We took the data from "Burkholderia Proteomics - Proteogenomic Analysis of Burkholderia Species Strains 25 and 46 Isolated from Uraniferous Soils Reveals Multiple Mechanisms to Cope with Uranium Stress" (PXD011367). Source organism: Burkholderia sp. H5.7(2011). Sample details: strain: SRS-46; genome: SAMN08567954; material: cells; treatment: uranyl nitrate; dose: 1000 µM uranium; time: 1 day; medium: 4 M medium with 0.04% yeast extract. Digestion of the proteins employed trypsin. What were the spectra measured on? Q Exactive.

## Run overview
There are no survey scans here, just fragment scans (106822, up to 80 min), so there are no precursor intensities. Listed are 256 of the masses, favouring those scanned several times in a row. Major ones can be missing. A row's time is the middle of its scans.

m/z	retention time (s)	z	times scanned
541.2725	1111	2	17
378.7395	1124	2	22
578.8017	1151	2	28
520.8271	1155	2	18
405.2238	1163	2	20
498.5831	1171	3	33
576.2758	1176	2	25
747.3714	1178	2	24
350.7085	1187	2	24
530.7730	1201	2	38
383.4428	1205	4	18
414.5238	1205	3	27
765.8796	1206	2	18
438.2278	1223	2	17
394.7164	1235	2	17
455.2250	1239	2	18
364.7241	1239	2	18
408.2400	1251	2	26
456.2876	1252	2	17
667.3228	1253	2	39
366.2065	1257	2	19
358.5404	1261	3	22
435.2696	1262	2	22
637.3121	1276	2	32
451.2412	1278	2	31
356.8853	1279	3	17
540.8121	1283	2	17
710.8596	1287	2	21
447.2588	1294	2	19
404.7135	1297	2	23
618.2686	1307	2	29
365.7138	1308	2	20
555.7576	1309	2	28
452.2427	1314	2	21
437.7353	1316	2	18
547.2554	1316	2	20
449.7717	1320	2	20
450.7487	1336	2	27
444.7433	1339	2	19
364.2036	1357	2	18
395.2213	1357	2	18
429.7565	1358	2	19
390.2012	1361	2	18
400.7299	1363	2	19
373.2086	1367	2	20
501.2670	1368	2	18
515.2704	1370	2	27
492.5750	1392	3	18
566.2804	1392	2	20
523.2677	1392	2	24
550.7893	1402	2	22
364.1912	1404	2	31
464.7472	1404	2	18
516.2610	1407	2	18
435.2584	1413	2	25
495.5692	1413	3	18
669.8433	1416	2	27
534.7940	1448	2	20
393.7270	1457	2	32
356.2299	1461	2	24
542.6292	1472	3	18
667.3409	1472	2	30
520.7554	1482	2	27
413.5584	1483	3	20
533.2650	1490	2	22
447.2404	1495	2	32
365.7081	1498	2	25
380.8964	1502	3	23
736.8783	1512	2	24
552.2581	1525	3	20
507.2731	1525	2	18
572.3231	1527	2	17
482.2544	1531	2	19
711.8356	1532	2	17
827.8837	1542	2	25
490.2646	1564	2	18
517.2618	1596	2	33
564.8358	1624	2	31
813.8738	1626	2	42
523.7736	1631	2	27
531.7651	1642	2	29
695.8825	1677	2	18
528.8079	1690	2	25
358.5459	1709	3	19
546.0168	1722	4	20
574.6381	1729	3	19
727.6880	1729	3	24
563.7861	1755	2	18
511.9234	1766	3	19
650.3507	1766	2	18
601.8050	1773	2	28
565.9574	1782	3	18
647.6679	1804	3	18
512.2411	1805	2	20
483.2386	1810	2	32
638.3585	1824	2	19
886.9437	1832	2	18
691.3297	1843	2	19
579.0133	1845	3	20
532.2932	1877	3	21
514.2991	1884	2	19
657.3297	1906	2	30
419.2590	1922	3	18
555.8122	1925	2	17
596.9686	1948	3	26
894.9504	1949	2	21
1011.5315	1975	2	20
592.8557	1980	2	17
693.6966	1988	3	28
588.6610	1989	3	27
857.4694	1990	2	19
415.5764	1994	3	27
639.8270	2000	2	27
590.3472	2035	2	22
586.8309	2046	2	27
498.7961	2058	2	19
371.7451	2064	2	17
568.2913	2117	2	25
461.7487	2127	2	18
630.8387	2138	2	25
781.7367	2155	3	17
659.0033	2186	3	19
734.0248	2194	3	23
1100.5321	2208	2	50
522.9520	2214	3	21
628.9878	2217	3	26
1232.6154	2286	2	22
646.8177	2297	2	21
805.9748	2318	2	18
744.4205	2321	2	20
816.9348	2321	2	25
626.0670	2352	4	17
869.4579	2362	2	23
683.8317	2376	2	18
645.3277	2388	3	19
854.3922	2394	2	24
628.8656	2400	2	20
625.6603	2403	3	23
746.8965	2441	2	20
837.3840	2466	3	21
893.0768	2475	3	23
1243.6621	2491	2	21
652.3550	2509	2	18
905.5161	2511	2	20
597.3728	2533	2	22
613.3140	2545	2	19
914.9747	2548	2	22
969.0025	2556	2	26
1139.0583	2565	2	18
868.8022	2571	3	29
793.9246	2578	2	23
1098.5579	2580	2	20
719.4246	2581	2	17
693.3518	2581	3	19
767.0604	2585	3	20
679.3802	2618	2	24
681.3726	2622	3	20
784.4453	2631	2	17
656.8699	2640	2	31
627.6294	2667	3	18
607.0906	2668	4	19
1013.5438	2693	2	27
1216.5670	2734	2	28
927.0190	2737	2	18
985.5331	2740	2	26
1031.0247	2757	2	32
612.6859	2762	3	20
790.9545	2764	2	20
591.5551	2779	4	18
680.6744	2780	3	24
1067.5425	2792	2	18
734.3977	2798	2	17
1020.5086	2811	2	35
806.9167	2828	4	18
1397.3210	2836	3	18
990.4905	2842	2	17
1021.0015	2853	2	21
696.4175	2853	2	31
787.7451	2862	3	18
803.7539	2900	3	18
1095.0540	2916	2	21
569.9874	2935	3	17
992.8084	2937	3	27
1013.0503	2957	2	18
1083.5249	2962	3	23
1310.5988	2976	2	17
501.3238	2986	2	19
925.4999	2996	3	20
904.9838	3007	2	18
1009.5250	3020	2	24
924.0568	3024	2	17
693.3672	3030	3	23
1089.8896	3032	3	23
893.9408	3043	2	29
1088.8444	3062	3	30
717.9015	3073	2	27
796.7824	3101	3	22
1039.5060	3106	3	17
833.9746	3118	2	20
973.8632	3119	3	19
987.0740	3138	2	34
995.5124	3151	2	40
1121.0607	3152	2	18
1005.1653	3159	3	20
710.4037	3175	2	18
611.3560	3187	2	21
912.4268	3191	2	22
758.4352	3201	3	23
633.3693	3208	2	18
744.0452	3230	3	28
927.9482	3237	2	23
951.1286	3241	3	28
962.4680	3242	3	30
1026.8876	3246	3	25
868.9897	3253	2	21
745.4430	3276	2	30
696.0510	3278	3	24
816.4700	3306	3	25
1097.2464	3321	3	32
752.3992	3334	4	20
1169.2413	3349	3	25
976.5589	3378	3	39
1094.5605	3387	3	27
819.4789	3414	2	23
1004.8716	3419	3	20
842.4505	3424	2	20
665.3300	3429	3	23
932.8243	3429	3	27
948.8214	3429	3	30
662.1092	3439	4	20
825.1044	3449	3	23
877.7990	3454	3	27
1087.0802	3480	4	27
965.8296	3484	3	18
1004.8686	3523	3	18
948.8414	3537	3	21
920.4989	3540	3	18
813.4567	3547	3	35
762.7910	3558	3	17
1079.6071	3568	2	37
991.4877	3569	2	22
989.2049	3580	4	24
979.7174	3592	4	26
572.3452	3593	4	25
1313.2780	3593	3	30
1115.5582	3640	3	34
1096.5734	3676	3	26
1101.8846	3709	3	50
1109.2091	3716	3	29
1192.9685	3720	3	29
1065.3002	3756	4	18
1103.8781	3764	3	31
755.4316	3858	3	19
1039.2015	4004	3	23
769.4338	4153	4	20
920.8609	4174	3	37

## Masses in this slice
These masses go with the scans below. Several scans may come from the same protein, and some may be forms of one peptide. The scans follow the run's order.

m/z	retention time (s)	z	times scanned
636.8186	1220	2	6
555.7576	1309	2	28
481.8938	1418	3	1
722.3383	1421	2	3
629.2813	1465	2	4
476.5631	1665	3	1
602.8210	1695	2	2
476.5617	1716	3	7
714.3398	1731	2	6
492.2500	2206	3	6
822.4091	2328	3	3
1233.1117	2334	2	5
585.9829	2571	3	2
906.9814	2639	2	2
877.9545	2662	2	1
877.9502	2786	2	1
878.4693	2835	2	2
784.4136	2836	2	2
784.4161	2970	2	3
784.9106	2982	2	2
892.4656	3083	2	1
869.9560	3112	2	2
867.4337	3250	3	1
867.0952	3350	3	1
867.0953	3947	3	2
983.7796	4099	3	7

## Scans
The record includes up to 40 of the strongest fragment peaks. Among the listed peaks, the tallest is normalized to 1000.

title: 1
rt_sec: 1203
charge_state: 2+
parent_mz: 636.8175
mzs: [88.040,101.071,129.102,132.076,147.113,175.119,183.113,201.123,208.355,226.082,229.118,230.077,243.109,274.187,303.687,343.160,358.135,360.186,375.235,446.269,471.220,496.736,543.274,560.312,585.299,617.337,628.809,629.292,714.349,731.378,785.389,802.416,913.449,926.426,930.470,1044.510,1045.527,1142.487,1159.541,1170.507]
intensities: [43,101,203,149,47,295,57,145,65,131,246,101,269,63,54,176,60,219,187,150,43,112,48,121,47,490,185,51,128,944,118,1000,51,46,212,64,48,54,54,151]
Sequence: LDNQANGGGSLRA
ID confidence: confident
Could also be: none
From: a variant or close relative of Porin (WK57_31120, A0AA40UUW4, Burkholderia ubonensis)
Peaks accounted for: 802.416 (y9), 731.378 (y8), 617.337 (y7), 243.109 (int NQ), 229.118 (b2), 930.470 (y10), 343.160 (b3), 446.269 (y4), 201.123 (a2), 714.349 (y8-NH3), 560.312 (y6), 785.389 (y9-NH3), 230.077 (int DN), 101.071 (immonium Q), 1044.510 (y11), 358.135 (int DNQ), 1159.541 (y12), 913.449 (y10-NH3), 471.220 (b4), 88.040 (immonium D)

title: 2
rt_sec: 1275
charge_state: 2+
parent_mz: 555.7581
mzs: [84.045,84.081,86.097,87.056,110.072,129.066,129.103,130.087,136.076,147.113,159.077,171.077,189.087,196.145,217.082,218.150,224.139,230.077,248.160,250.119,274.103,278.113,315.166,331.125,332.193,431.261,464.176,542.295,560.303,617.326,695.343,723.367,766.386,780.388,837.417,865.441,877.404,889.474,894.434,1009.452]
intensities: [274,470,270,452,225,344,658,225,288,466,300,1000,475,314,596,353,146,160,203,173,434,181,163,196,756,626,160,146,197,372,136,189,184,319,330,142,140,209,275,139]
Sequence: TDNYE(+57.02)VNAK
ID confidence: leaning
Could also be: none
From: Porin (WK57_31120, A0AA40UUW4, Burkholderia ubonensis), if the peptide is right
Peaks accounted for: 332.193 (y3), 129.103 (y1-H2O), 431.261 (y4), 217.082 (b2), 189.087 (a2), 84.081 (immonium K-NH3), 147.113 (y1), 87.056 (immonium N), 617.326 (y5), 218.150 (y2), 780.388 (y6), 136.076 (immonium Y), 894.434 (y7), 130.087 (y1-NH3), 331.125 (b3), 278.113 (int NY), 250.119 (int NY-CO), 315.166 (y3-NH3), 230.077 (int DN), 464.176 (int NYE(+57.02)), 877.404 (y7-NH3), 1009.452 (y8)

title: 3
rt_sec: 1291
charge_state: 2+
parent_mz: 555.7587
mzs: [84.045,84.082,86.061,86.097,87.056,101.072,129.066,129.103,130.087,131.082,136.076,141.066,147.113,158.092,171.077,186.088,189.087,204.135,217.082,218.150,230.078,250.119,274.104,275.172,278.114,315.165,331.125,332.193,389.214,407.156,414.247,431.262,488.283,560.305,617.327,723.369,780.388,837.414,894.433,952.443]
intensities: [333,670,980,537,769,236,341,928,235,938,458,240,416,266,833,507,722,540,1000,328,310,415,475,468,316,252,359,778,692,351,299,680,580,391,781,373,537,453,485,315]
Sequence: (+57.02)-TDNYEVNAK
ID confidence: tentative
Could also be: TDNYE(+57.02)VNAK (doubtful)
From: Porin (WK57_31120, A0AA40UUW4, Burkholderia ubonensis), if the peptide is right
Peaks accounted for, taking the likeliest candidate: 131.082 (a1), 129.103 (y1-H2O), 332.193 (y3), 87.056 (immonium N), 431.262 (y4), 84.082 (immonium K-NH3), 274.104 (b2), 136.076 (immonium Y), 837.414 (y7), 147.113 (y1), 560.305 (y5), 723.369 (y6), 407.156 (int NYE), 84.045 (immonium E-H2O), 218.150 (y2), 952.443 (y8), 315.165 (y3-NH3), 130.087 (y1-NH3)

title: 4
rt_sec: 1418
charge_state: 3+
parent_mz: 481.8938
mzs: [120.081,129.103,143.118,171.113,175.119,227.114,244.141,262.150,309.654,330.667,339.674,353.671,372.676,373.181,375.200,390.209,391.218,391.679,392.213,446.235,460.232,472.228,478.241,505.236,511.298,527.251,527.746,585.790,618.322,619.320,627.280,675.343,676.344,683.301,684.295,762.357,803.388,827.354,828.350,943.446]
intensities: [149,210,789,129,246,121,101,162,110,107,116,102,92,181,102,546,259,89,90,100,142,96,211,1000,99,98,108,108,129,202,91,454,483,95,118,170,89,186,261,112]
Sequence: SRFSM(+15.99)GSGIDQSR
ID confidence: confident
Could also be: none
From: Porin (WK57_31120, A0AA40UUW4, Burkholderia ubonensis)
Peaks accounted for: 505.236 (y4), 143.118 (int GI-CO), 390.209 (y3), 675.343 (y6), 175.119 (y1), 478.241 (b4), 373.181 (y3-NH3), 762.357 (b8-CH4SO), 262.150 (y2), 120.081 (immonium F), 460.232 (b4-H2O), 171.113 (int GI), 618.322 (y5), 227.114 (b2-NH3), 244.141 (b2)

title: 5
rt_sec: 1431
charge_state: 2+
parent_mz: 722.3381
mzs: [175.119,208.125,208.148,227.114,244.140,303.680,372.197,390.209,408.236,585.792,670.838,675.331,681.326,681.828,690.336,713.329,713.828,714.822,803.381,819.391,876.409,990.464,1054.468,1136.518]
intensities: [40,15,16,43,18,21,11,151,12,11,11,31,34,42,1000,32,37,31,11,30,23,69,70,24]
The same neutral mass as scan 4, in a different charge state and at about the same time. Recurring here: scan 4's b2, y1, y3 and y6.
Sequence: SRFSM(+15.99)GSGIDQSR
ID confidence: fairly confident
Could also be: none
From: Porin (WK57_31120, A0AA40UUW4, Burkholderia ubonensis)
Peaks accounted for: 690.336 (parent-CH4SO^2), 390.209 (y3), 1054.468 (b10), 990.464 (b10-CH4SO), 227.114 (b2-NH3), 175.119 (y1), 713.828 (parent-NH3^2), 713.329 (parent-H2O^2), 675.331 (y6), 819.391 (y8), 244.140 (b2), 372.197 (y3-H2O)

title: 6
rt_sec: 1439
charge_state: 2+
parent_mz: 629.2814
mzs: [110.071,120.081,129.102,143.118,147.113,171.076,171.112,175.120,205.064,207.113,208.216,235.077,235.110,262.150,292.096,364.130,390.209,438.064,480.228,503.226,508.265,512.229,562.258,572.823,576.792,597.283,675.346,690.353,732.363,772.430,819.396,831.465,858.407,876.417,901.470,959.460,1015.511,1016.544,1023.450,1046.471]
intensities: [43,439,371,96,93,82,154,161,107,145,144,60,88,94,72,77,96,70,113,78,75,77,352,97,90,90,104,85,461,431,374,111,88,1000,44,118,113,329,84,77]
Against scan 4, this peptide measures about 186.11 Da lighter. Recurring here: scan 4's y1, y2 and y3.
Sequence: FSM(+15.99)GSGID(+57.02)QSR
ID confidence: fairly confident
Could also be: none
From: Porin (WK57_31120, A0AA40UUW4, Burkholderia ubonensis)
Peaks accounted for: 876.417 (y8), 732.363 (y6), 120.081 (immonium F), 819.396 (y7), 562.258 (y4), 175.120 (y1), 171.112 (int GI), 207.113 (a2), 959.460 (y9-CH4SO), 480.228 (y9-CH4SO^2), 205.064 (int M(+15.99)G), 675.346 (y5), 390.209 (y3), 143.118 (int GI-CO), 262.150 (y2), 597.283 (parent-CH4SO^2), 858.407 (y8-H2O), 235.110 (b2), 1023.450 (y9), 503.226 (y9-H2O^2), 512.229 (y9^2), 364.130 (b3-H2O), 292.096 (int SM(+15.99)G)

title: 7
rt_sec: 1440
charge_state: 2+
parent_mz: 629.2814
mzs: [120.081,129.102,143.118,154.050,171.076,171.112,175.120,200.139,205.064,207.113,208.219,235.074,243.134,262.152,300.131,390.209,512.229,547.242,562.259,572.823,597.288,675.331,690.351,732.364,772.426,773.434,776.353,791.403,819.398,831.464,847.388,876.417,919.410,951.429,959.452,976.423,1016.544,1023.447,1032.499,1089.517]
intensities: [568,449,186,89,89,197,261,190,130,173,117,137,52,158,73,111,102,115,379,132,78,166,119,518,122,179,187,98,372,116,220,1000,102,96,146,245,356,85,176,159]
The same precursor as scan 6 and at about the same time. Shared peaks include scan 6's y3, y4, y5, y6, y7, y8, y9 and y9^2.
Sequence: FSM(+15.99)GSGID(+57.02)QSR
ID confidence: fairly confident
Could also be: none
From: Porin (WK57_31120, A0AA40UUW4, Burkholderia ubonensis)
Peaks accounted for: 876.417 (y8), 120.081 (immonium F), 732.364 (y6), 562.259 (y4), 819.398 (y7), 175.120 (y1), 171.112 (int GI), 143.118 (int GI-CO), 207.113 (a2), 675.331 (y5), 262.152 (y2), 959.452 (y9-CH4SO), 235.074 (int SM(+15.99)), 205.064 (int M(+15.99)G), 547.242 (y10-NH3^2), 390.209 (y3), 512.229 (y9^2), 1023.447 (y9)

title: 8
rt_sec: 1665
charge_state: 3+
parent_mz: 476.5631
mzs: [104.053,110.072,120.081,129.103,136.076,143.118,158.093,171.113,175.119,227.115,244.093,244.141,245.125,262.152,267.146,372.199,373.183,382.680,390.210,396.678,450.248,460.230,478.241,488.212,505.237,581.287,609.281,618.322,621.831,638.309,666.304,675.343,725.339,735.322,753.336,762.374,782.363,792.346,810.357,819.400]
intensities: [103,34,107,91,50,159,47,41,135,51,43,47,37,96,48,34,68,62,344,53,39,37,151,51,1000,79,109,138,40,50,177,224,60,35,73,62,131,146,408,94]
Against scan 4, this peptide measures about 15.99 Da lighter. The peaks in common include scan 4's b2, b4, y1, y2, y3, y4, y5 and y6.
Sequence: SRFSMGSGIDQSR
ID confidence: confident
Could also be: none
From: Porin (WK57_31120, A0AA40UUW4, Burkholderia ubonensis)
Peaks accounted for: 505.237 (y4), 810.357 (b8), 390.210 (y3), 675.343 (y6), 666.304 (b6), 143.118 (int GI-CO), 478.241 (b4), 792.346 (b8-H2O), 618.322 (y5), 175.119 (y1), 782.363 (a8), 609.281 (b5), 120.081 (immonium F), 104.053 (immonium M), 262.152 (y2), 819.400 (y8), 581.287 (a5), 753.336 (b7), 373.183 (y3-NH3), 762.374 (y7), 725.339 (a7), 396.678 (b8-H2O^2), 488.212 (y4-NH3), 227.115 (b2-NH3), 638.309 (a6), 158.093 (y1-NH3), 244.141 (b2), 244.093 (int DQ), 171.113 (int GI), 450.248 (a4), 460.230 (b4-H2O), 245.125 (y2-NH3), 735.322 (b7-H2O), 372.199 (y3-H2O)

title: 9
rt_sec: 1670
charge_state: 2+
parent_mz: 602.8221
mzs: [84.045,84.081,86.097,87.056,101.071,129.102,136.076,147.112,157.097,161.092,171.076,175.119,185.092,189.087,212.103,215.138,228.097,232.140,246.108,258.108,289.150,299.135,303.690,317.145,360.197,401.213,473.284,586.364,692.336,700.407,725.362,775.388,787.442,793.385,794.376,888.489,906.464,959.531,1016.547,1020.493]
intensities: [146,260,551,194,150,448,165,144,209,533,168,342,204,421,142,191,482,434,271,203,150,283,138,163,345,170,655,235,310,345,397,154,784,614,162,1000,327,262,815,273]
Sequence: TSGATSNLLQGR
ID confidence: confident
Could also be: none
From: Porin (WK57_31120, A0AA40UUW4, Burkholderia ubonensis)
Peaks accounted for: 888.489 (y8), 1016.547 (y10), 787.442 (y7), 473.284 (y4), 86.097 (immonium L/I), 161.092 (a2), 228.097 (b3-H2O), 232.140 (y2), 189.087 (b2), 360.197 (y3), 700.407 (y6), 175.119 (y1), 299.135 (b4-H2O), 246.108 (b3), 959.531 (y9), 586.364 (y5), 87.056 (immonium N), 171.076 (b2-H2O), 317.145 (b4), 289.150 (a4), 101.071 (immonium Q), 84.045 (immonium Q-NH3)

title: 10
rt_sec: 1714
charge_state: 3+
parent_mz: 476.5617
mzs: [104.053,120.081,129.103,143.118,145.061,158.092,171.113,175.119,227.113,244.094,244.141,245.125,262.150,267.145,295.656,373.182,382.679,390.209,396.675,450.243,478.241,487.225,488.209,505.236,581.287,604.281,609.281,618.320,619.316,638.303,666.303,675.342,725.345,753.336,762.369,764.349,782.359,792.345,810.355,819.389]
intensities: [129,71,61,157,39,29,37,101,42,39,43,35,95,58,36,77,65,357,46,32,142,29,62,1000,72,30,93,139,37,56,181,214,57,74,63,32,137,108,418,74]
Same precursor as scan 8. The peaks in common include scan 8's y1, y2, y3, y4, y5, y6, y7 and y8.
Sequence: SRFSMGSGIDQSR
ID confidence: confident
Could also be: none
From: Porin (WK57_31120, A0AA40UUW4, Burkholderia ubonensis)
Peaks accounted for: 505.236 (y4), 810.355 (b8), 390.209 (y3), 675.342 (y6), 666.303 (b6), 143.118 (int GI-CO), 478.241 (b4), 618.320 (y5), 782.359 (a8), 104.053 (immonium M), 792.345 (b8-H2O), 175.119 (y1), 262.150 (y2), 609.281 (b5), 373.182 (y3-NH3), 819.389 (y8), 753.336 (b7), 581.287 (a5), 120.081 (immonium F), 762.369 (y7), 488.209 (y4-NH3), 638.303 (a6), 396.675 (b8-H2O^2), 244.141 (b2), 227.113 (b2-NH3), 244.094 (int DQ), 145.061 (int GS), 171.113 (int GI), 245.125 (y2-NH3), 450.243 (a4), 158.092 (y1-NH3), 487.225 (y4-H2O)

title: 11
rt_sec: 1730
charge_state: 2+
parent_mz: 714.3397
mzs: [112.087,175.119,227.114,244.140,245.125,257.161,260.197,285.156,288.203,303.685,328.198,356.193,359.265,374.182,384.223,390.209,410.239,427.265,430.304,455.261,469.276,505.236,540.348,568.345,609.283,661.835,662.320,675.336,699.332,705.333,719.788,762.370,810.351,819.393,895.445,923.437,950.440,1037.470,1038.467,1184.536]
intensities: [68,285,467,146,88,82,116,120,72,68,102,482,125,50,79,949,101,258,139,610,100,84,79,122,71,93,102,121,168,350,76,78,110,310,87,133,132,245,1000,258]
The same neutral mass as scan 10, in a different charge state and at about the same time. Recurring here: scan 10's b5, b8, y1, y3, y4, y6, y7 and y8.
Sequence: SRFSMGSGIDQSR
ID confidence: confident
Could also be: none
From: Porin (WK57_31120, A0AA40UUW4, Burkholderia ubonensis)
Peaks accounted for: 1038.467 (b10), 390.209 (y3), 227.114 (b2-NH3), 705.333 (parent-H2O^2), 819.393 (y8), 175.119 (y1), 1184.536 (y11), 1037.470 (y10), 244.140 (b2), 923.437 (b9), 950.440 (y9), 675.336 (y6), 810.351 (b8), 245.125 (y2-NH3), 895.445 (a9), 505.236 (y4), 762.370 (y7), 609.283 (b5), 112.087 (immonium R-NH3), 374.182 (b3-NH3)

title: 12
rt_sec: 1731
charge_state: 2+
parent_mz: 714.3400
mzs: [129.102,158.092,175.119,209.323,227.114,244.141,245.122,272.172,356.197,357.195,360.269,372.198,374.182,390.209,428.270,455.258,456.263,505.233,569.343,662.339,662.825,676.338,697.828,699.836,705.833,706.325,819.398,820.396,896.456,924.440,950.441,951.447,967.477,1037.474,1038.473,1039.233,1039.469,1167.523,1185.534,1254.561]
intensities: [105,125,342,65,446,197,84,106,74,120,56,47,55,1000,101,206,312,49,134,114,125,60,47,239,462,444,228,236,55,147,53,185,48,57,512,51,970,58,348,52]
Same precursor as scan 11 and at about the same time. The peaks in common include that scan's b2, b10, y1, y3, y4, y8, y9 and y10.
Sequence: SRFSMGSGIDQSR
ID confidence: confident
Could also be: none
From: Porin (WK57_31120, A0AA40UUW4, Burkholderia ubonensis)
Peaks accounted for: 390.209 (y3), 1038.473 (b10), 705.833 (parent-NH3^2), 227.114 (b2-NH3), 175.119 (y1), 820.396 (y8 13C), 819.398 (y8), 244.141 (b2), 158.092 (y1-NH3), 245.122 (y2-NH3), 1167.523 (y11-NH3), 1037.474 (y10), 374.182 (b3-NH3), 950.441 (y9), 505.233 (y4), 372.198 (y3-H2O)

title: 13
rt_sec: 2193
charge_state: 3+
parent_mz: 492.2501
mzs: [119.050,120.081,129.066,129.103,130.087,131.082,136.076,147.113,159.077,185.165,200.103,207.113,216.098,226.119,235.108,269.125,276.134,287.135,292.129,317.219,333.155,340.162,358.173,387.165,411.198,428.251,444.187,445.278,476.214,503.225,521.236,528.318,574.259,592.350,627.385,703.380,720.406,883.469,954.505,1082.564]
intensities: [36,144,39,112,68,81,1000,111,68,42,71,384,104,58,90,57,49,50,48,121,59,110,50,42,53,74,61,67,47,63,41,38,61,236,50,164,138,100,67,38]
Sequence: AYSAGAAYQFQGLK
ID confidence: confident
Could also be: none
From: a variant or close relative of Porin (WK57_31120, A0AA40UUW4, Burkholderia ubonensis)
Peaks accounted for: 136.076 (immonium Y), 207.113 (a2), 592.350 (y5), 703.380 (y6-NH3), 120.081 (immonium F), 720.406 (y6), 317.219 (y3), 129.103 (y1-H2O), 147.113 (y1), 216.098 (int SAG), 883.469 (y7), 235.108 (b2), 131.082 (int SA-CO), 428.251 (y4-NH3), 200.103 (int AGA), 159.077 (int SA), 130.087 (y1-NH3), 954.505 (y8), 445.278 (y4), 503.225 (b6-H2O), 574.259 (b7-H2O), 333.155 (int FQG), 287.135 (int SAGA), 276.134 (int QF), 292.129 (int YQ), 521.236 (b6), 129.066 (int AG), 1082.564 (y10)

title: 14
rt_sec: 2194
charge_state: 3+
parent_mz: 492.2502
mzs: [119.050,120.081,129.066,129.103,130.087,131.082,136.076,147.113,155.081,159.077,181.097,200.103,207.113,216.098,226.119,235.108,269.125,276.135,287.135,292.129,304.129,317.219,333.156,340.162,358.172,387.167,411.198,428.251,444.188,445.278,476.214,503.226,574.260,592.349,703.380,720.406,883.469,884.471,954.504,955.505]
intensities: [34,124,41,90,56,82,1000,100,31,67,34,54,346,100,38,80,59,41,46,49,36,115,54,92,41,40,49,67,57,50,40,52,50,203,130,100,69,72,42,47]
The same precursor as scan 13 and at about the same time. Recurring here: that scan's b2, y1, y3, y4, y5, y6, y7 and y8.
Sequence: AYSAGAAYQFQGLK
ID confidence: confident
Could also be: none
From: a variant or close relative of Porin (WK57_31120, A0AA40UUW4, Burkholderia ubonensis)
Peaks accounted for: 136.076 (immonium Y), 207.113 (a2), 592.349 (y5), 703.380 (y6-NH3), 120.081 (immonium F), 317.219 (y3), 720.406 (y6), 216.098 (int SAG), 147.113 (y1), 129.103 (y1-H2O), 131.082 (int SA-CO), 235.108 (b2), 884.471 (y7 13C), 883.469 (y7), 428.251 (y4-NH3), 159.077 (int SA), 130.087 (y1-NH3), 200.103 (int AGA), 333.156 (int FQG), 503.226 (b6-H2O), 445.278 (y4), 574.260 (b7-H2O), 292.129 (int YQ), 955.505 (y8 13C), 287.135 (int SAGA), 954.504 (y8), 276.135 (int QF), 129.066 (int AG), 304.129 (b3-H2O)

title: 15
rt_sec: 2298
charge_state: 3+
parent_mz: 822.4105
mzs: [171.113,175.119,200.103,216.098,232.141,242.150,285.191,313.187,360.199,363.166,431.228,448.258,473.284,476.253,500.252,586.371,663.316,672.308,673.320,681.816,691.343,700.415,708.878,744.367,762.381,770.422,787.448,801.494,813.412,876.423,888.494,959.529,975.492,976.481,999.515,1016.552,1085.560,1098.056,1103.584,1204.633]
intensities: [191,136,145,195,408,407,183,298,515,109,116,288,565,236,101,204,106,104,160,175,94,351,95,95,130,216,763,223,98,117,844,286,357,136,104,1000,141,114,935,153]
Sequence: unassigned

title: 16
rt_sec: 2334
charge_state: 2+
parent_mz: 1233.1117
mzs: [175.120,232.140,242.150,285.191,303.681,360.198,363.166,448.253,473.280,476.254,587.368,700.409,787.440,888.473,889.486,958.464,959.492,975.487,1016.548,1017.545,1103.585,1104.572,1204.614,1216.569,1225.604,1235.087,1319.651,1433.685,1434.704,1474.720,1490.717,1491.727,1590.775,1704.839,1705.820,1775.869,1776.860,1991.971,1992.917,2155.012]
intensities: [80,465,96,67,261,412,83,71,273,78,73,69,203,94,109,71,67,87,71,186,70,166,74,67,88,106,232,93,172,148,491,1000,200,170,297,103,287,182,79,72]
Relative to scan 9, this peptide measures about 1260.58 Da heavier. Shared peaks include that scan's y1, y2, y3, y4, y6, y7, y8 and y10.
Sequence: LGAAYSQANVGS(+27.99)NTSGATSNLLQGR
ID confidence: leaning
Could also be: LGAAYSQANVGSNT(+27.99)SGATSNLLQGR (doubtful)
From: Porin (WK57_31120, A0AA40UUW4, Burkholderia ubonensis)
Peaks accounted for, taking the likeliest candidate: 1490.717 (y15), 232.140 (y2), 360.198 (y3), 473.280 (y4), 787.440 (y7), 242.150 (b3), 888.473 (y8), 1433.685 (y14), 975.487 (b10), 363.166 (int GAAY), 175.120 (y1), 1992.917 (b21), 476.254 (b5), 1204.614 (y12), 958.464 (b10-NH3), 448.253 (a5), 1016.548 (y10), 1103.585 (y11), 700.409 (y6)

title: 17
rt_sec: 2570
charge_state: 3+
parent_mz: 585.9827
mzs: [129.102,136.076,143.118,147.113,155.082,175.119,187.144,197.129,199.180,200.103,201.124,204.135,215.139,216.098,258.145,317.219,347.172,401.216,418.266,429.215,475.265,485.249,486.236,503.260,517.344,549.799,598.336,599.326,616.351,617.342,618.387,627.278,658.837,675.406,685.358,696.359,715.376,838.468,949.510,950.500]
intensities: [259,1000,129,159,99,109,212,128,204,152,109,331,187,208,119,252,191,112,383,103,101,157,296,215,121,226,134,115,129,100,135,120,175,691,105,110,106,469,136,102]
Sequence: QAFVGLSSQYGTVTLGK
ID confidence: confident
Could also be: none
From: Porin (WK57_31120, A0AA40UUW4, Burkholderia ubonensis)
Peaks accounted for: 136.076 (immonium Y), 675.406 (y7), 838.468 (y8), 418.266 (y4), 204.135 (y2), 486.236 (b5-NH3), 129.102 (y1-H2O), 317.219 (y3), 503.260 (b5), 187.144 (int TL-CO), 216.098 (int SQ), 347.172 (b3), 215.139 (int TL), 147.113 (y1), 485.249 (b5-H2O), 200.103 (b2), 949.510 (y9-NH3), 618.387 (y6), 598.336 (b6-H2O), 616.351 (b6), 197.129 (int TL-H2O), 258.145 (int GLS), 599.326 (b6-NH3), 201.124 (y4-NH3^2), 429.215 (b4-NH3), 475.265 (a5)

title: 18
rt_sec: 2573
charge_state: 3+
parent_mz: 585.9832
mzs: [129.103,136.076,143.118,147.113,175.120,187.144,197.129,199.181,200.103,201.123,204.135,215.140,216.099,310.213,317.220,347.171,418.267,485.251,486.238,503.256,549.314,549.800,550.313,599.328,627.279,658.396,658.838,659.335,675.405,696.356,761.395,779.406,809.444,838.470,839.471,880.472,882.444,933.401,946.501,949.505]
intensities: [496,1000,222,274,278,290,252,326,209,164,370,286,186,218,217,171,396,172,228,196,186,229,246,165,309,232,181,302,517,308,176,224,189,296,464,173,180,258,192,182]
The same precursor as scan 17 and at about the same time. The peaks in common include that scan's b2, b3, y1, y2, y3, y4, y7 and y8.
Sequence: QAFVGLSSQYGTVTLGK
ID confidence: confident
Could also be: none
From: Porin (WK57_31120, A0AA40UUW4, Burkholderia ubonensis)
Peaks accounted for: 136.076 (immonium Y), 675.405 (y7), 129.103 (y1-H2O), 418.267 (y4), 204.135 (y2), 838.470 (y8), 187.144 (int TL-CO), 215.140 (int TL), 147.113 (y1), 197.129 (int TL-H2O), 486.238 (b5-NH3), 317.220 (y3), 200.103 (b2), 216.099 (int SQ), 949.505 (y9-NH3), 485.251 (b5-H2O), 347.171 (b3), 201.123 (y4-NH3^2)

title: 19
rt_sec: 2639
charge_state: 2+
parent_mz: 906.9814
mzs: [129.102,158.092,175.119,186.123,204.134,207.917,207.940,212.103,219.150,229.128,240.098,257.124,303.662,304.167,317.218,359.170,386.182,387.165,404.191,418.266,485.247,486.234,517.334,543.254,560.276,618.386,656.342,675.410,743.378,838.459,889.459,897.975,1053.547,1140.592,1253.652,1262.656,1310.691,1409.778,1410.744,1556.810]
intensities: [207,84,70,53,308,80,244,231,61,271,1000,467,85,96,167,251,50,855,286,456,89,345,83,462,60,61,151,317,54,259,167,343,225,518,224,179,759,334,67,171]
Sequence: no confident match

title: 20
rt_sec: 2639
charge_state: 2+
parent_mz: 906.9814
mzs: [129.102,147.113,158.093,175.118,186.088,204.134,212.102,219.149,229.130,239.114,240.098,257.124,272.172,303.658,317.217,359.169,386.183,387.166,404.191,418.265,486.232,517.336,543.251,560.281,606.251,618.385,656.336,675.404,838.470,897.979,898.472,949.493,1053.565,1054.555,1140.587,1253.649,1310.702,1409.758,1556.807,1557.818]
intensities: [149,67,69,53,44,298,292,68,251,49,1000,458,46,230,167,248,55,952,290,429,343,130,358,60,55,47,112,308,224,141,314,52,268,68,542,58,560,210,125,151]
Sequence: no peptide assigned

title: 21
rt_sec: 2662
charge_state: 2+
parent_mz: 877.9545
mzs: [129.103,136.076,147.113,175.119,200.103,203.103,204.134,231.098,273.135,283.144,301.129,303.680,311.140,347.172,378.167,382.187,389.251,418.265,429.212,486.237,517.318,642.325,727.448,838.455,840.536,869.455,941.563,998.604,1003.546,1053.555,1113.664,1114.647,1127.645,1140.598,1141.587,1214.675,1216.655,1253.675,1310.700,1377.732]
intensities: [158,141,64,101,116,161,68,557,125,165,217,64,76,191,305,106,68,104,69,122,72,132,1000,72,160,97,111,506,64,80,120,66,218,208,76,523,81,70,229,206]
Sequence: (-17.03)-QSFVGLSSQYGTVTLGK
ID confidence: confident
Could also be: none
From: a variant or close relative of Porin (WK57_31120, A0AA40UUW4, Burkholderia ubonensis)
Peaks accounted for: 1310.700 (y13), 1140.598 (y11), 129.103 (y1-H2O), 136.076 (immonium Y), 418.265 (y4), 1053.555 (y10), 838.455 (y8), 1253.675 (y12), 204.134 (y2), 147.113 (y1)

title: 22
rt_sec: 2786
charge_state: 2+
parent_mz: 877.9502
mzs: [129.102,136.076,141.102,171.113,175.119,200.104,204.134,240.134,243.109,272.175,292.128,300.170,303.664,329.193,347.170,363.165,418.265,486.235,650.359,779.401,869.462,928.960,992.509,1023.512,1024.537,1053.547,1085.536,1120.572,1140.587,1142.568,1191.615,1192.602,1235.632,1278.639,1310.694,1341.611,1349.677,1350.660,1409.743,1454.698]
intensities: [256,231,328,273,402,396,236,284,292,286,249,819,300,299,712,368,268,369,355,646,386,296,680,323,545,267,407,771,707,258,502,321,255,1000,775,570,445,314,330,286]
Same precursor as scan 21, but 2 min later. The peaks in common include scan 21's y2, y4, y10, y11 and y13.
Sequence: (-17.03)-QSFVGLSSQYGTVTLGK
ID confidence: fairly confident
Could also be: none
From: a variant or close relative of Porin (WK57_31120, A0AA40UUW4, Burkholderia ubonensis)
Peaks accounted for: 1310.694 (y13), 1140.587 (y11), 1409.743 (y14), 418.265 (y4), 1053.547 (y10), 129.102 (y1-H2O), 204.134 (y2), 136.076 (immonium Y)
Likely co-fragmented peptide: IGSFASAQNVETFLNR (2+, m/z 877.45): 171.113 (b2), 175.119 (y1), 650.359 (y5), 779.401 (y6), 992.509 (y8), 1120.572 (y9), 1191.615 (y10), 1278.639 (y11), 1349.677 (y12)

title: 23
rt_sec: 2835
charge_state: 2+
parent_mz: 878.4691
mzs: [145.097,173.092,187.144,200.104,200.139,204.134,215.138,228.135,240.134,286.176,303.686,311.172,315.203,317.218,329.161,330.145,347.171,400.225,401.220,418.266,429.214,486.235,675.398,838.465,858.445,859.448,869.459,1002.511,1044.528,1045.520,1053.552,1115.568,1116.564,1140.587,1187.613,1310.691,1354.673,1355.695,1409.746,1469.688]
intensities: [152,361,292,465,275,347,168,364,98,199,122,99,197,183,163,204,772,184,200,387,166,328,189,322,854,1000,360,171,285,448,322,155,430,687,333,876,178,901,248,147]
The same neutral mass as scan 17, in a different charge state, but 4 min later. The peaks in common include scan 17's b2, b3, y2, y3, y4, y7 and y8.
Sequence: QAFVGLSSQYGTVTLGK
ID confidence: confident
Could also be: none
From: Porin (WK57_31120, A0AA40UUW4, Burkholderia ubonensis)
Peaks accounted for: 1310.691 (y13), 347.171 (b3), 1140.587 (y11), 200.104 (b2), 418.266 (y4), 869.459 (parent-H2O^2), 204.134 (y2), 486.235 (b5-NH3), 838.465 (y8), 1053.552 (y10), 187.144 (int TL-CO), 1409.746 (y14), 330.145 (b3-NH3), 675.398 (y7), 317.218 (y3), 215.138 (int TL), 429.214 (b4-NH3), 329.161 (b3-H2O)
Likely co-fragmented peptide: TALNPAAAWPFPTGSRP (2+, m/z 877.46): 173.092 (b2), 286.176 (b3), 858.445 (y8), 1044.528 (y9), 1115.568 (y10)

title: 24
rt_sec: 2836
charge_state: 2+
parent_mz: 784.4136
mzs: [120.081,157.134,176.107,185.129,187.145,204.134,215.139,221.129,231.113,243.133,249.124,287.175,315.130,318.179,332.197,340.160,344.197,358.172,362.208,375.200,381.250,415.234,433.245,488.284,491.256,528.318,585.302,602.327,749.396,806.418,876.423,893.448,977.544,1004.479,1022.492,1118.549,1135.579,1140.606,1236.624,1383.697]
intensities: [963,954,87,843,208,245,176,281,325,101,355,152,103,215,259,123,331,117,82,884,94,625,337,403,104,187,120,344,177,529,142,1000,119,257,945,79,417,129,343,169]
Sequence: AIFTLESGFNIGNGK
ID confidence: confident
Could also be: none
From: Porin (WK57_31120, A0AA40UUW4, Burkholderia ubonensis)
Peaks accounted for: 893.448 (y9), 120.081 (immonium F), 157.134 (a2), 1022.492 (y10), 375.200 (y4), 185.129 (b2), 415.234 (b4-H2O), 806.418 (y8), 1135.579 (y11), 488.284 (y5), 249.124 (int FT), 602.327 (y6), 1236.624 (y12), 433.245 (b4), 344.197 (int IFT-H2O), 231.113 (int FT-H2O), 221.129 (int FT-CO), 332.197 (b3), 1004.479 (y10-H2O), 204.134 (y2), 318.179 (y3), 187.145 (int TL-CO), 528.318 (b5-H2O), 749.396 (y7), 215.139 (int TL), 1383.697 (y13), 876.423 (y9-NH3), 585.302 (y6-NH3), 358.172 (y4-NH3), 243.133 (int LE), 362.208 (int IFT), 1118.549 (y11-NH3)

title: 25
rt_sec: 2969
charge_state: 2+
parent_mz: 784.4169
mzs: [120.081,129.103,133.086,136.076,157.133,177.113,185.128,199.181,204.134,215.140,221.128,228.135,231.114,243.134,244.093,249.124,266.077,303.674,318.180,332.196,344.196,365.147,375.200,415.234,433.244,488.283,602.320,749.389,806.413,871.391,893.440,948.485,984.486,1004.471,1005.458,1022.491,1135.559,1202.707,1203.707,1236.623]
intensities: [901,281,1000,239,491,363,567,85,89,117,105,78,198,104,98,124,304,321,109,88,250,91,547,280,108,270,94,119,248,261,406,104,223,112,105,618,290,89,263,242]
Same precursor as scan 24, but 2 min later. Shared peaks include scan 24's y5, y6, y7, y8, y9, y10, y11 and y12.
Sequence: AIFTLESGFNIGNGK
ID confidence: fairly confident
Could also be: none
From: Porin (WK57_31120, A0AA40UUW4, Burkholderia ubonensis)
Peaks accounted for: 120.081 (immonium F), 1022.491 (y10), 185.128 (b2), 375.200 (y4), 157.133 (a2), 893.440 (y9), 1135.559 (y11), 129.103 (y1-H2O), 415.234 (b4-H2O), 488.283 (y5), 806.413 (y8), 1236.623 (y12), 231.114 (int FT-H2O), 249.124 (int FT), 749.389 (y7), 215.140 (int TL), 1004.471 (y10-H2O), 318.180 (y3), 433.244 (b4), 1005.458 (y10-NH3), 221.128 (int FT-CO), 243.134 (int LE), 948.485 (b9-H2O), 602.320 (y6), 204.134 (y2), 332.196 (b3), 228.135 (int NI)

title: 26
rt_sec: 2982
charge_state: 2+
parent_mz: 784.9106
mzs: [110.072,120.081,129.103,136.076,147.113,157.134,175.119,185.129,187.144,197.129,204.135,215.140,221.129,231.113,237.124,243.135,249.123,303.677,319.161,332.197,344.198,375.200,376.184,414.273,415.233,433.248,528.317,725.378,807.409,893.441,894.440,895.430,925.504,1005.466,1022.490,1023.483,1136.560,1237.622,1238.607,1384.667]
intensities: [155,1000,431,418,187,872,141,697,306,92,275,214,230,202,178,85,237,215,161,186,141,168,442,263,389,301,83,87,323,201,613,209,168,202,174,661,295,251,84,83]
Relative to scan 25, the neutral mass is about 0.99 Da heavier. Recurring here: scan 25's b2, b3, b4 and y2. Moved by the same mass: scan 25's y3 to 319.161, y4 to 376.184, y8 to 807.409, y9 to 894.440, y10 to 1023.483.
Sequence: AIFTLESGFNIGN(+0.98)GK
ID confidence: confident
Could also be: none
From: Porin (WK57_31120, A0AA40UUW4, Burkholderia ubonensis)
Peaks accounted for: 120.081 (immonium F), 157.134 (a2), 185.129 (b2), 1023.483 (y10), 894.440 (y9), 376.184 (y4), 129.103 (y1-H2O), 415.233 (b4-H2O), 807.409 (y8), 187.144 (int TL-CO), 433.248 (b4), 1136.560 (y11), 204.135 (y2), 1237.622 (y12), 249.123 (int FT), 221.129 (int FT-CO), 215.140 (int TL), 231.113 (int FT-H2O), 1005.466 (y10-H2O), 147.113 (y1), 332.197 (b3), 319.161 (y3), 197.129 (int TL-H2O), 243.135 (int LE), 1384.667 (y13), 528.317 (b5-H2O)

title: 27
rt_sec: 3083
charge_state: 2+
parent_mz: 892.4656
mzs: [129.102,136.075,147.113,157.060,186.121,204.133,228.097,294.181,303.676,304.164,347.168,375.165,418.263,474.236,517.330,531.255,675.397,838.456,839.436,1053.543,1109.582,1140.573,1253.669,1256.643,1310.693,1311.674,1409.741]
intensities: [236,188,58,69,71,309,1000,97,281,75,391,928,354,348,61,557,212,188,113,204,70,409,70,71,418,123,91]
Compared with scan 18, this peptide measures about 27.99 Da heavier. Recurring here: scan 18's y1, y2, y4, y7 and y8. Shifted by that mass: scan 18's b2 to 228.097, b3 to 375.165.
Sequence: (+27.99)-QAFVGLSSQYGTVTLGK
ID confidence: fairly confident
Could also be: none
From: Porin (WK57_31120, A0AA40UUW4, Burkholderia ubonensis)
Peaks accounted for: 228.097 (b2), 375.165 (b3), 531.255 (b5), 1310.693 (y13), 1140.573 (y11), 347.168 (a3), 418.263 (y4), 474.236 (b4), 204.133 (y2), 129.102 (y1-H2O), 675.397 (y7), 1053.543 (y10), 838.456 (y8), 136.075 (immonium Y), 1409.741 (y14), 304.164 (int FVG), 186.121 (y2-H2O), 1253.669 (y12), 157.060 (b1), 517.330 (y5), 147.113 (y1)

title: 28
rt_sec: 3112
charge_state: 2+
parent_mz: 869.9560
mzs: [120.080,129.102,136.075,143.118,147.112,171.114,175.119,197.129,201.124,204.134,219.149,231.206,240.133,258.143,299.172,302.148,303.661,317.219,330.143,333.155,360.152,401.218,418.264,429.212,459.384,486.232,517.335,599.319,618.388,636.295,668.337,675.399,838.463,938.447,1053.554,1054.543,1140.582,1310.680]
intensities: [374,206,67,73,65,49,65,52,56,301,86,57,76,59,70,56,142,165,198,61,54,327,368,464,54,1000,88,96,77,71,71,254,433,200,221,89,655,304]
Against scan 23, the neutral mass is about 17.03 Da lighter. Recurring here: that scan's y2, y3, y4, y7, y8, y10, y11 and y13. Moved by the same mass: that scan's b3 to 330.143.
Sequence: (-17.03)-QAFVGLSSQYGTVTLGK
ID confidence: confident
Could also be: none
From: Porin (WK57_31120, A0AA40UUW4, Burkholderia ubonensis)
Peaks accounted for: 486.232 (b5), 1140.582 (y11), 429.212 (b4), 838.463 (y8), 120.080 (immonium F), 418.264 (y4), 401.218 (a4), 1310.680 (y13), 204.134 (y2), 675.399 (y7), 1053.554 (y10), 129.102 (y1-H2O), 330.143 (b3), 317.219 (y3), 599.319 (b6), 517.335 (y5), 618.388 (y6), 240.133 (int GLS-H2O), 143.118 (int GL-CO), 668.337 (b7-H2O), 136.075 (immonium Y), 147.112 (y1), 258.143 (int GLS), 201.124 (int LS), 302.148 (a3), 171.114 (int GL)

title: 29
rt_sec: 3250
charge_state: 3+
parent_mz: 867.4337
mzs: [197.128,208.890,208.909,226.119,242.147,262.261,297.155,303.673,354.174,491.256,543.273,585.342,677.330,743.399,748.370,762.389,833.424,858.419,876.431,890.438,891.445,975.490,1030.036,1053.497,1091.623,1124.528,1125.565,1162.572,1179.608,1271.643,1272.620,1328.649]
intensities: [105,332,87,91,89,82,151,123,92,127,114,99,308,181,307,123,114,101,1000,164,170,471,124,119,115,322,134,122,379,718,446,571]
Sequence: SR(+14.02)TYGVAAAYAFGPAQVGAAWTQSR
ID confidence: doubtful
Could also be: none
From: a variant or close relative of Porin (WK57_31120, A0AA40UUW4, Burkholderia ubonensis), if the peptide is right
Peaks accounted for: 876.431 (y8), 1271.643 (y12), 1328.649 (y13), 975.490 (y9), 1272.620 (b12), 677.330 (y5), 748.370 (y6), 891.445 (b18^2), 297.155 (int PAQ), 1125.565 (b11), 491.256 (y4), 543.273 (y10-H2O^2), 858.419 (y8-H2O), 354.174 (int GPAQ), 226.119 (int GPA), 242.147 (int VAA)

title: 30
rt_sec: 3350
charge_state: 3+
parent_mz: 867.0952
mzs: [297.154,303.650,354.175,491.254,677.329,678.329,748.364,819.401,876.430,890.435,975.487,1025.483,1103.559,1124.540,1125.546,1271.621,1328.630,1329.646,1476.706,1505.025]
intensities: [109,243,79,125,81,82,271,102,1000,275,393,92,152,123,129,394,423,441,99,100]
Sequence: (+43.01)-VRTYGAAAGYAFGPAQVGAAWTQSR
ID confidence: doubtful
Could also be: none
From: a variant or close relative of Porin (WK57_31120, A0AA40UUW4, Burkholderia ubonensis), if the peptide is right
Peaks accounted for: 876.430 (y8), 1328.630 (b13), 1271.621 (b12), 975.487 (y9), 890.435 (b9), 748.364 (y6), 1103.559 (y10), 1125.546 (b11 13C), 491.254 (y4), 1124.540 (b11), 297.154 (int PAQ), 819.401 (y7), 677.329 (y5), 354.175 (int GPAQ)

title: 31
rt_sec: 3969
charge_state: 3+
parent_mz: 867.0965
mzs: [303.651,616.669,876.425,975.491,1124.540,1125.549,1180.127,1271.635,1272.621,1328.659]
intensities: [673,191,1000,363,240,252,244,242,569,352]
Sequence: (+43.01)-VRTYGAAAGYAFGPAQVGAAWTQSR
ID confidence: doubtful
Could also be: none
From: a variant or close relative of Porin (WK57_31120, A0AA40UUW4, Burkholderia ubonensis), if the peptide is right
Peaks accounted for: 876.425 (y8), 975.491 (y9), 1328.659 (y13), 1125.549 (b11 13C), 1271.635 (y12), 1124.540 (b11)

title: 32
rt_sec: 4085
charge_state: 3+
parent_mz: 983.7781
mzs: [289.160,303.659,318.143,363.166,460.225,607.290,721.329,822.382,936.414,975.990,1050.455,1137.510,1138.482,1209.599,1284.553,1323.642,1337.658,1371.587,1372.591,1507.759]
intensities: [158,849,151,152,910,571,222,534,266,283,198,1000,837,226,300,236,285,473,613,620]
Sequence: FTSANYAGLQFGGTYSFSNNTNFGNNR
ID confidence: fairly confident
Could also be: none
From: a variant or close relative of Porin (WK57_31120, A0AA40UUW4, Burkholderia ubonensis)
Peaks accounted for: 1137.510 (y10), 460.225 (y4), 1372.591 (y12 13C), 607.290 (y5), 822.382 (y7), 1371.587 (y12), 1284.553 (y11), 936.414 (y8), 721.329 (y6), 1050.455 (y9), 289.160 (y2), 363.166 (int TNF), 318.143 (b3-H2O)

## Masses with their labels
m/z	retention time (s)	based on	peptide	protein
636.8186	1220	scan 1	LDNQANGGGSLRA	a variant or close relative of Porin (A0AA40UUW4)
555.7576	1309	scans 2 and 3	TDNYE(+57.02)VNAK (uncertain)	Porin (A0AA40UUW4), if the peptide is right
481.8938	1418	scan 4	SRFSM(+15.99)GSGIDQSR	Porin (A0AA40UUW4)
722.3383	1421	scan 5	SRFSM(+15.99)GSGIDQSR	Porin (A0AA40UUW4)
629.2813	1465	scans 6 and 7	FSM(+15.99)GSGID(+57.02)QSR	Porin (A0AA40UUW4)
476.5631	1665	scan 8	SRFSMGSGIDQSR	Porin (A0AA40UUW4)
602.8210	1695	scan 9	TSGATSNLLQGR	Porin (A0AA40UUW4)
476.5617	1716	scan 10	SRFSMGSGIDQSR	Porin (A0AA40UUW4)
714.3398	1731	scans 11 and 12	SRFSMGSGIDQSR	Porin (A0AA40UUW4)
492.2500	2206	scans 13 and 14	AYSAGAAYQFQGLK	a variant or close relative of Porin (A0AA40UUW4)
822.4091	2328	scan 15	unknown	-
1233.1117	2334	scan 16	LGAAYSQANVGS(+27.99)NTSGATSNLLQGR (site uncertain)	Porin (A0AA40UUW4)
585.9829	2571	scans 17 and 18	QAFVGLSSQYGTVTLGK	Porin (A0AA40UUW4)
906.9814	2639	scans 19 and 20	unknown	-
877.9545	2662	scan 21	(-17.03)-QSFVGLSSQYGTVTLGK	a variant or close relative of Porin (A0AA40UUW4)
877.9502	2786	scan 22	(-17.03)-QSFVGLSSQYGTVTLGK	a variant or close relative of Porin (A0AA40UUW4)
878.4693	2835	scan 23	QAFVGLSSQYGTVTLGK	Porin (A0AA40UUW4)
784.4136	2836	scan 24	AIFTLESGFNIGNGK	Porin (A0AA40UUW4)
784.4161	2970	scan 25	AIFTLESGFNIGNGK	Porin (A0AA40UUW4)
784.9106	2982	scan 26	AIFTLESGFNIGN(+0.98)GK	Porin (A0AA40UUW4)
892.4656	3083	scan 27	(+27.99)-QAFVGLSSQYGTVTLGK	Porin (A0AA40UUW4)
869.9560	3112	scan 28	(-17.03)-QAFVGLSSQYGTVTLGK	Porin (A0AA40UUW4)
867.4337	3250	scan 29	SR(+14.02)TYGVAAAYAFGPAQVGAAWTQSR (only a guess)	a variant or close relative of Porin (A0AA40UUW4), if the peptide is right
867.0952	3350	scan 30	(+43.01)-VRTYGAAAGYAFGPAQVGAAWTQSR (only a guess)	a variant or close relative of Porin (A0AA40UUW4), if the peptide is right
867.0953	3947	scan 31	(+43.01)-VRTYGAAAGYAFGPAQVGAAWTQSR (only a guess)	a variant or close relative of Porin (A0AA40UUW4), if the peptide is right
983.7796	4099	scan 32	FTSANYAGLQFGGTYSFSNNTNFGNNR	a variant or close relative of Porin (A0AA40UUW4)

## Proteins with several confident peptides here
- Scans 1, 4, 5, 6, 7, 8, 9, 10, 11, 12, 13, 14, 16, 17, 18, 21, 22, 23, 24, 25, 26, 27, 28 and 32: 10 peptides of Porin (WK57_31120, A0AA40UUW4, Burkholderia ubonensis) or of its close relatives. Scans 2, 3, 29, 30 and 31 may belong here too.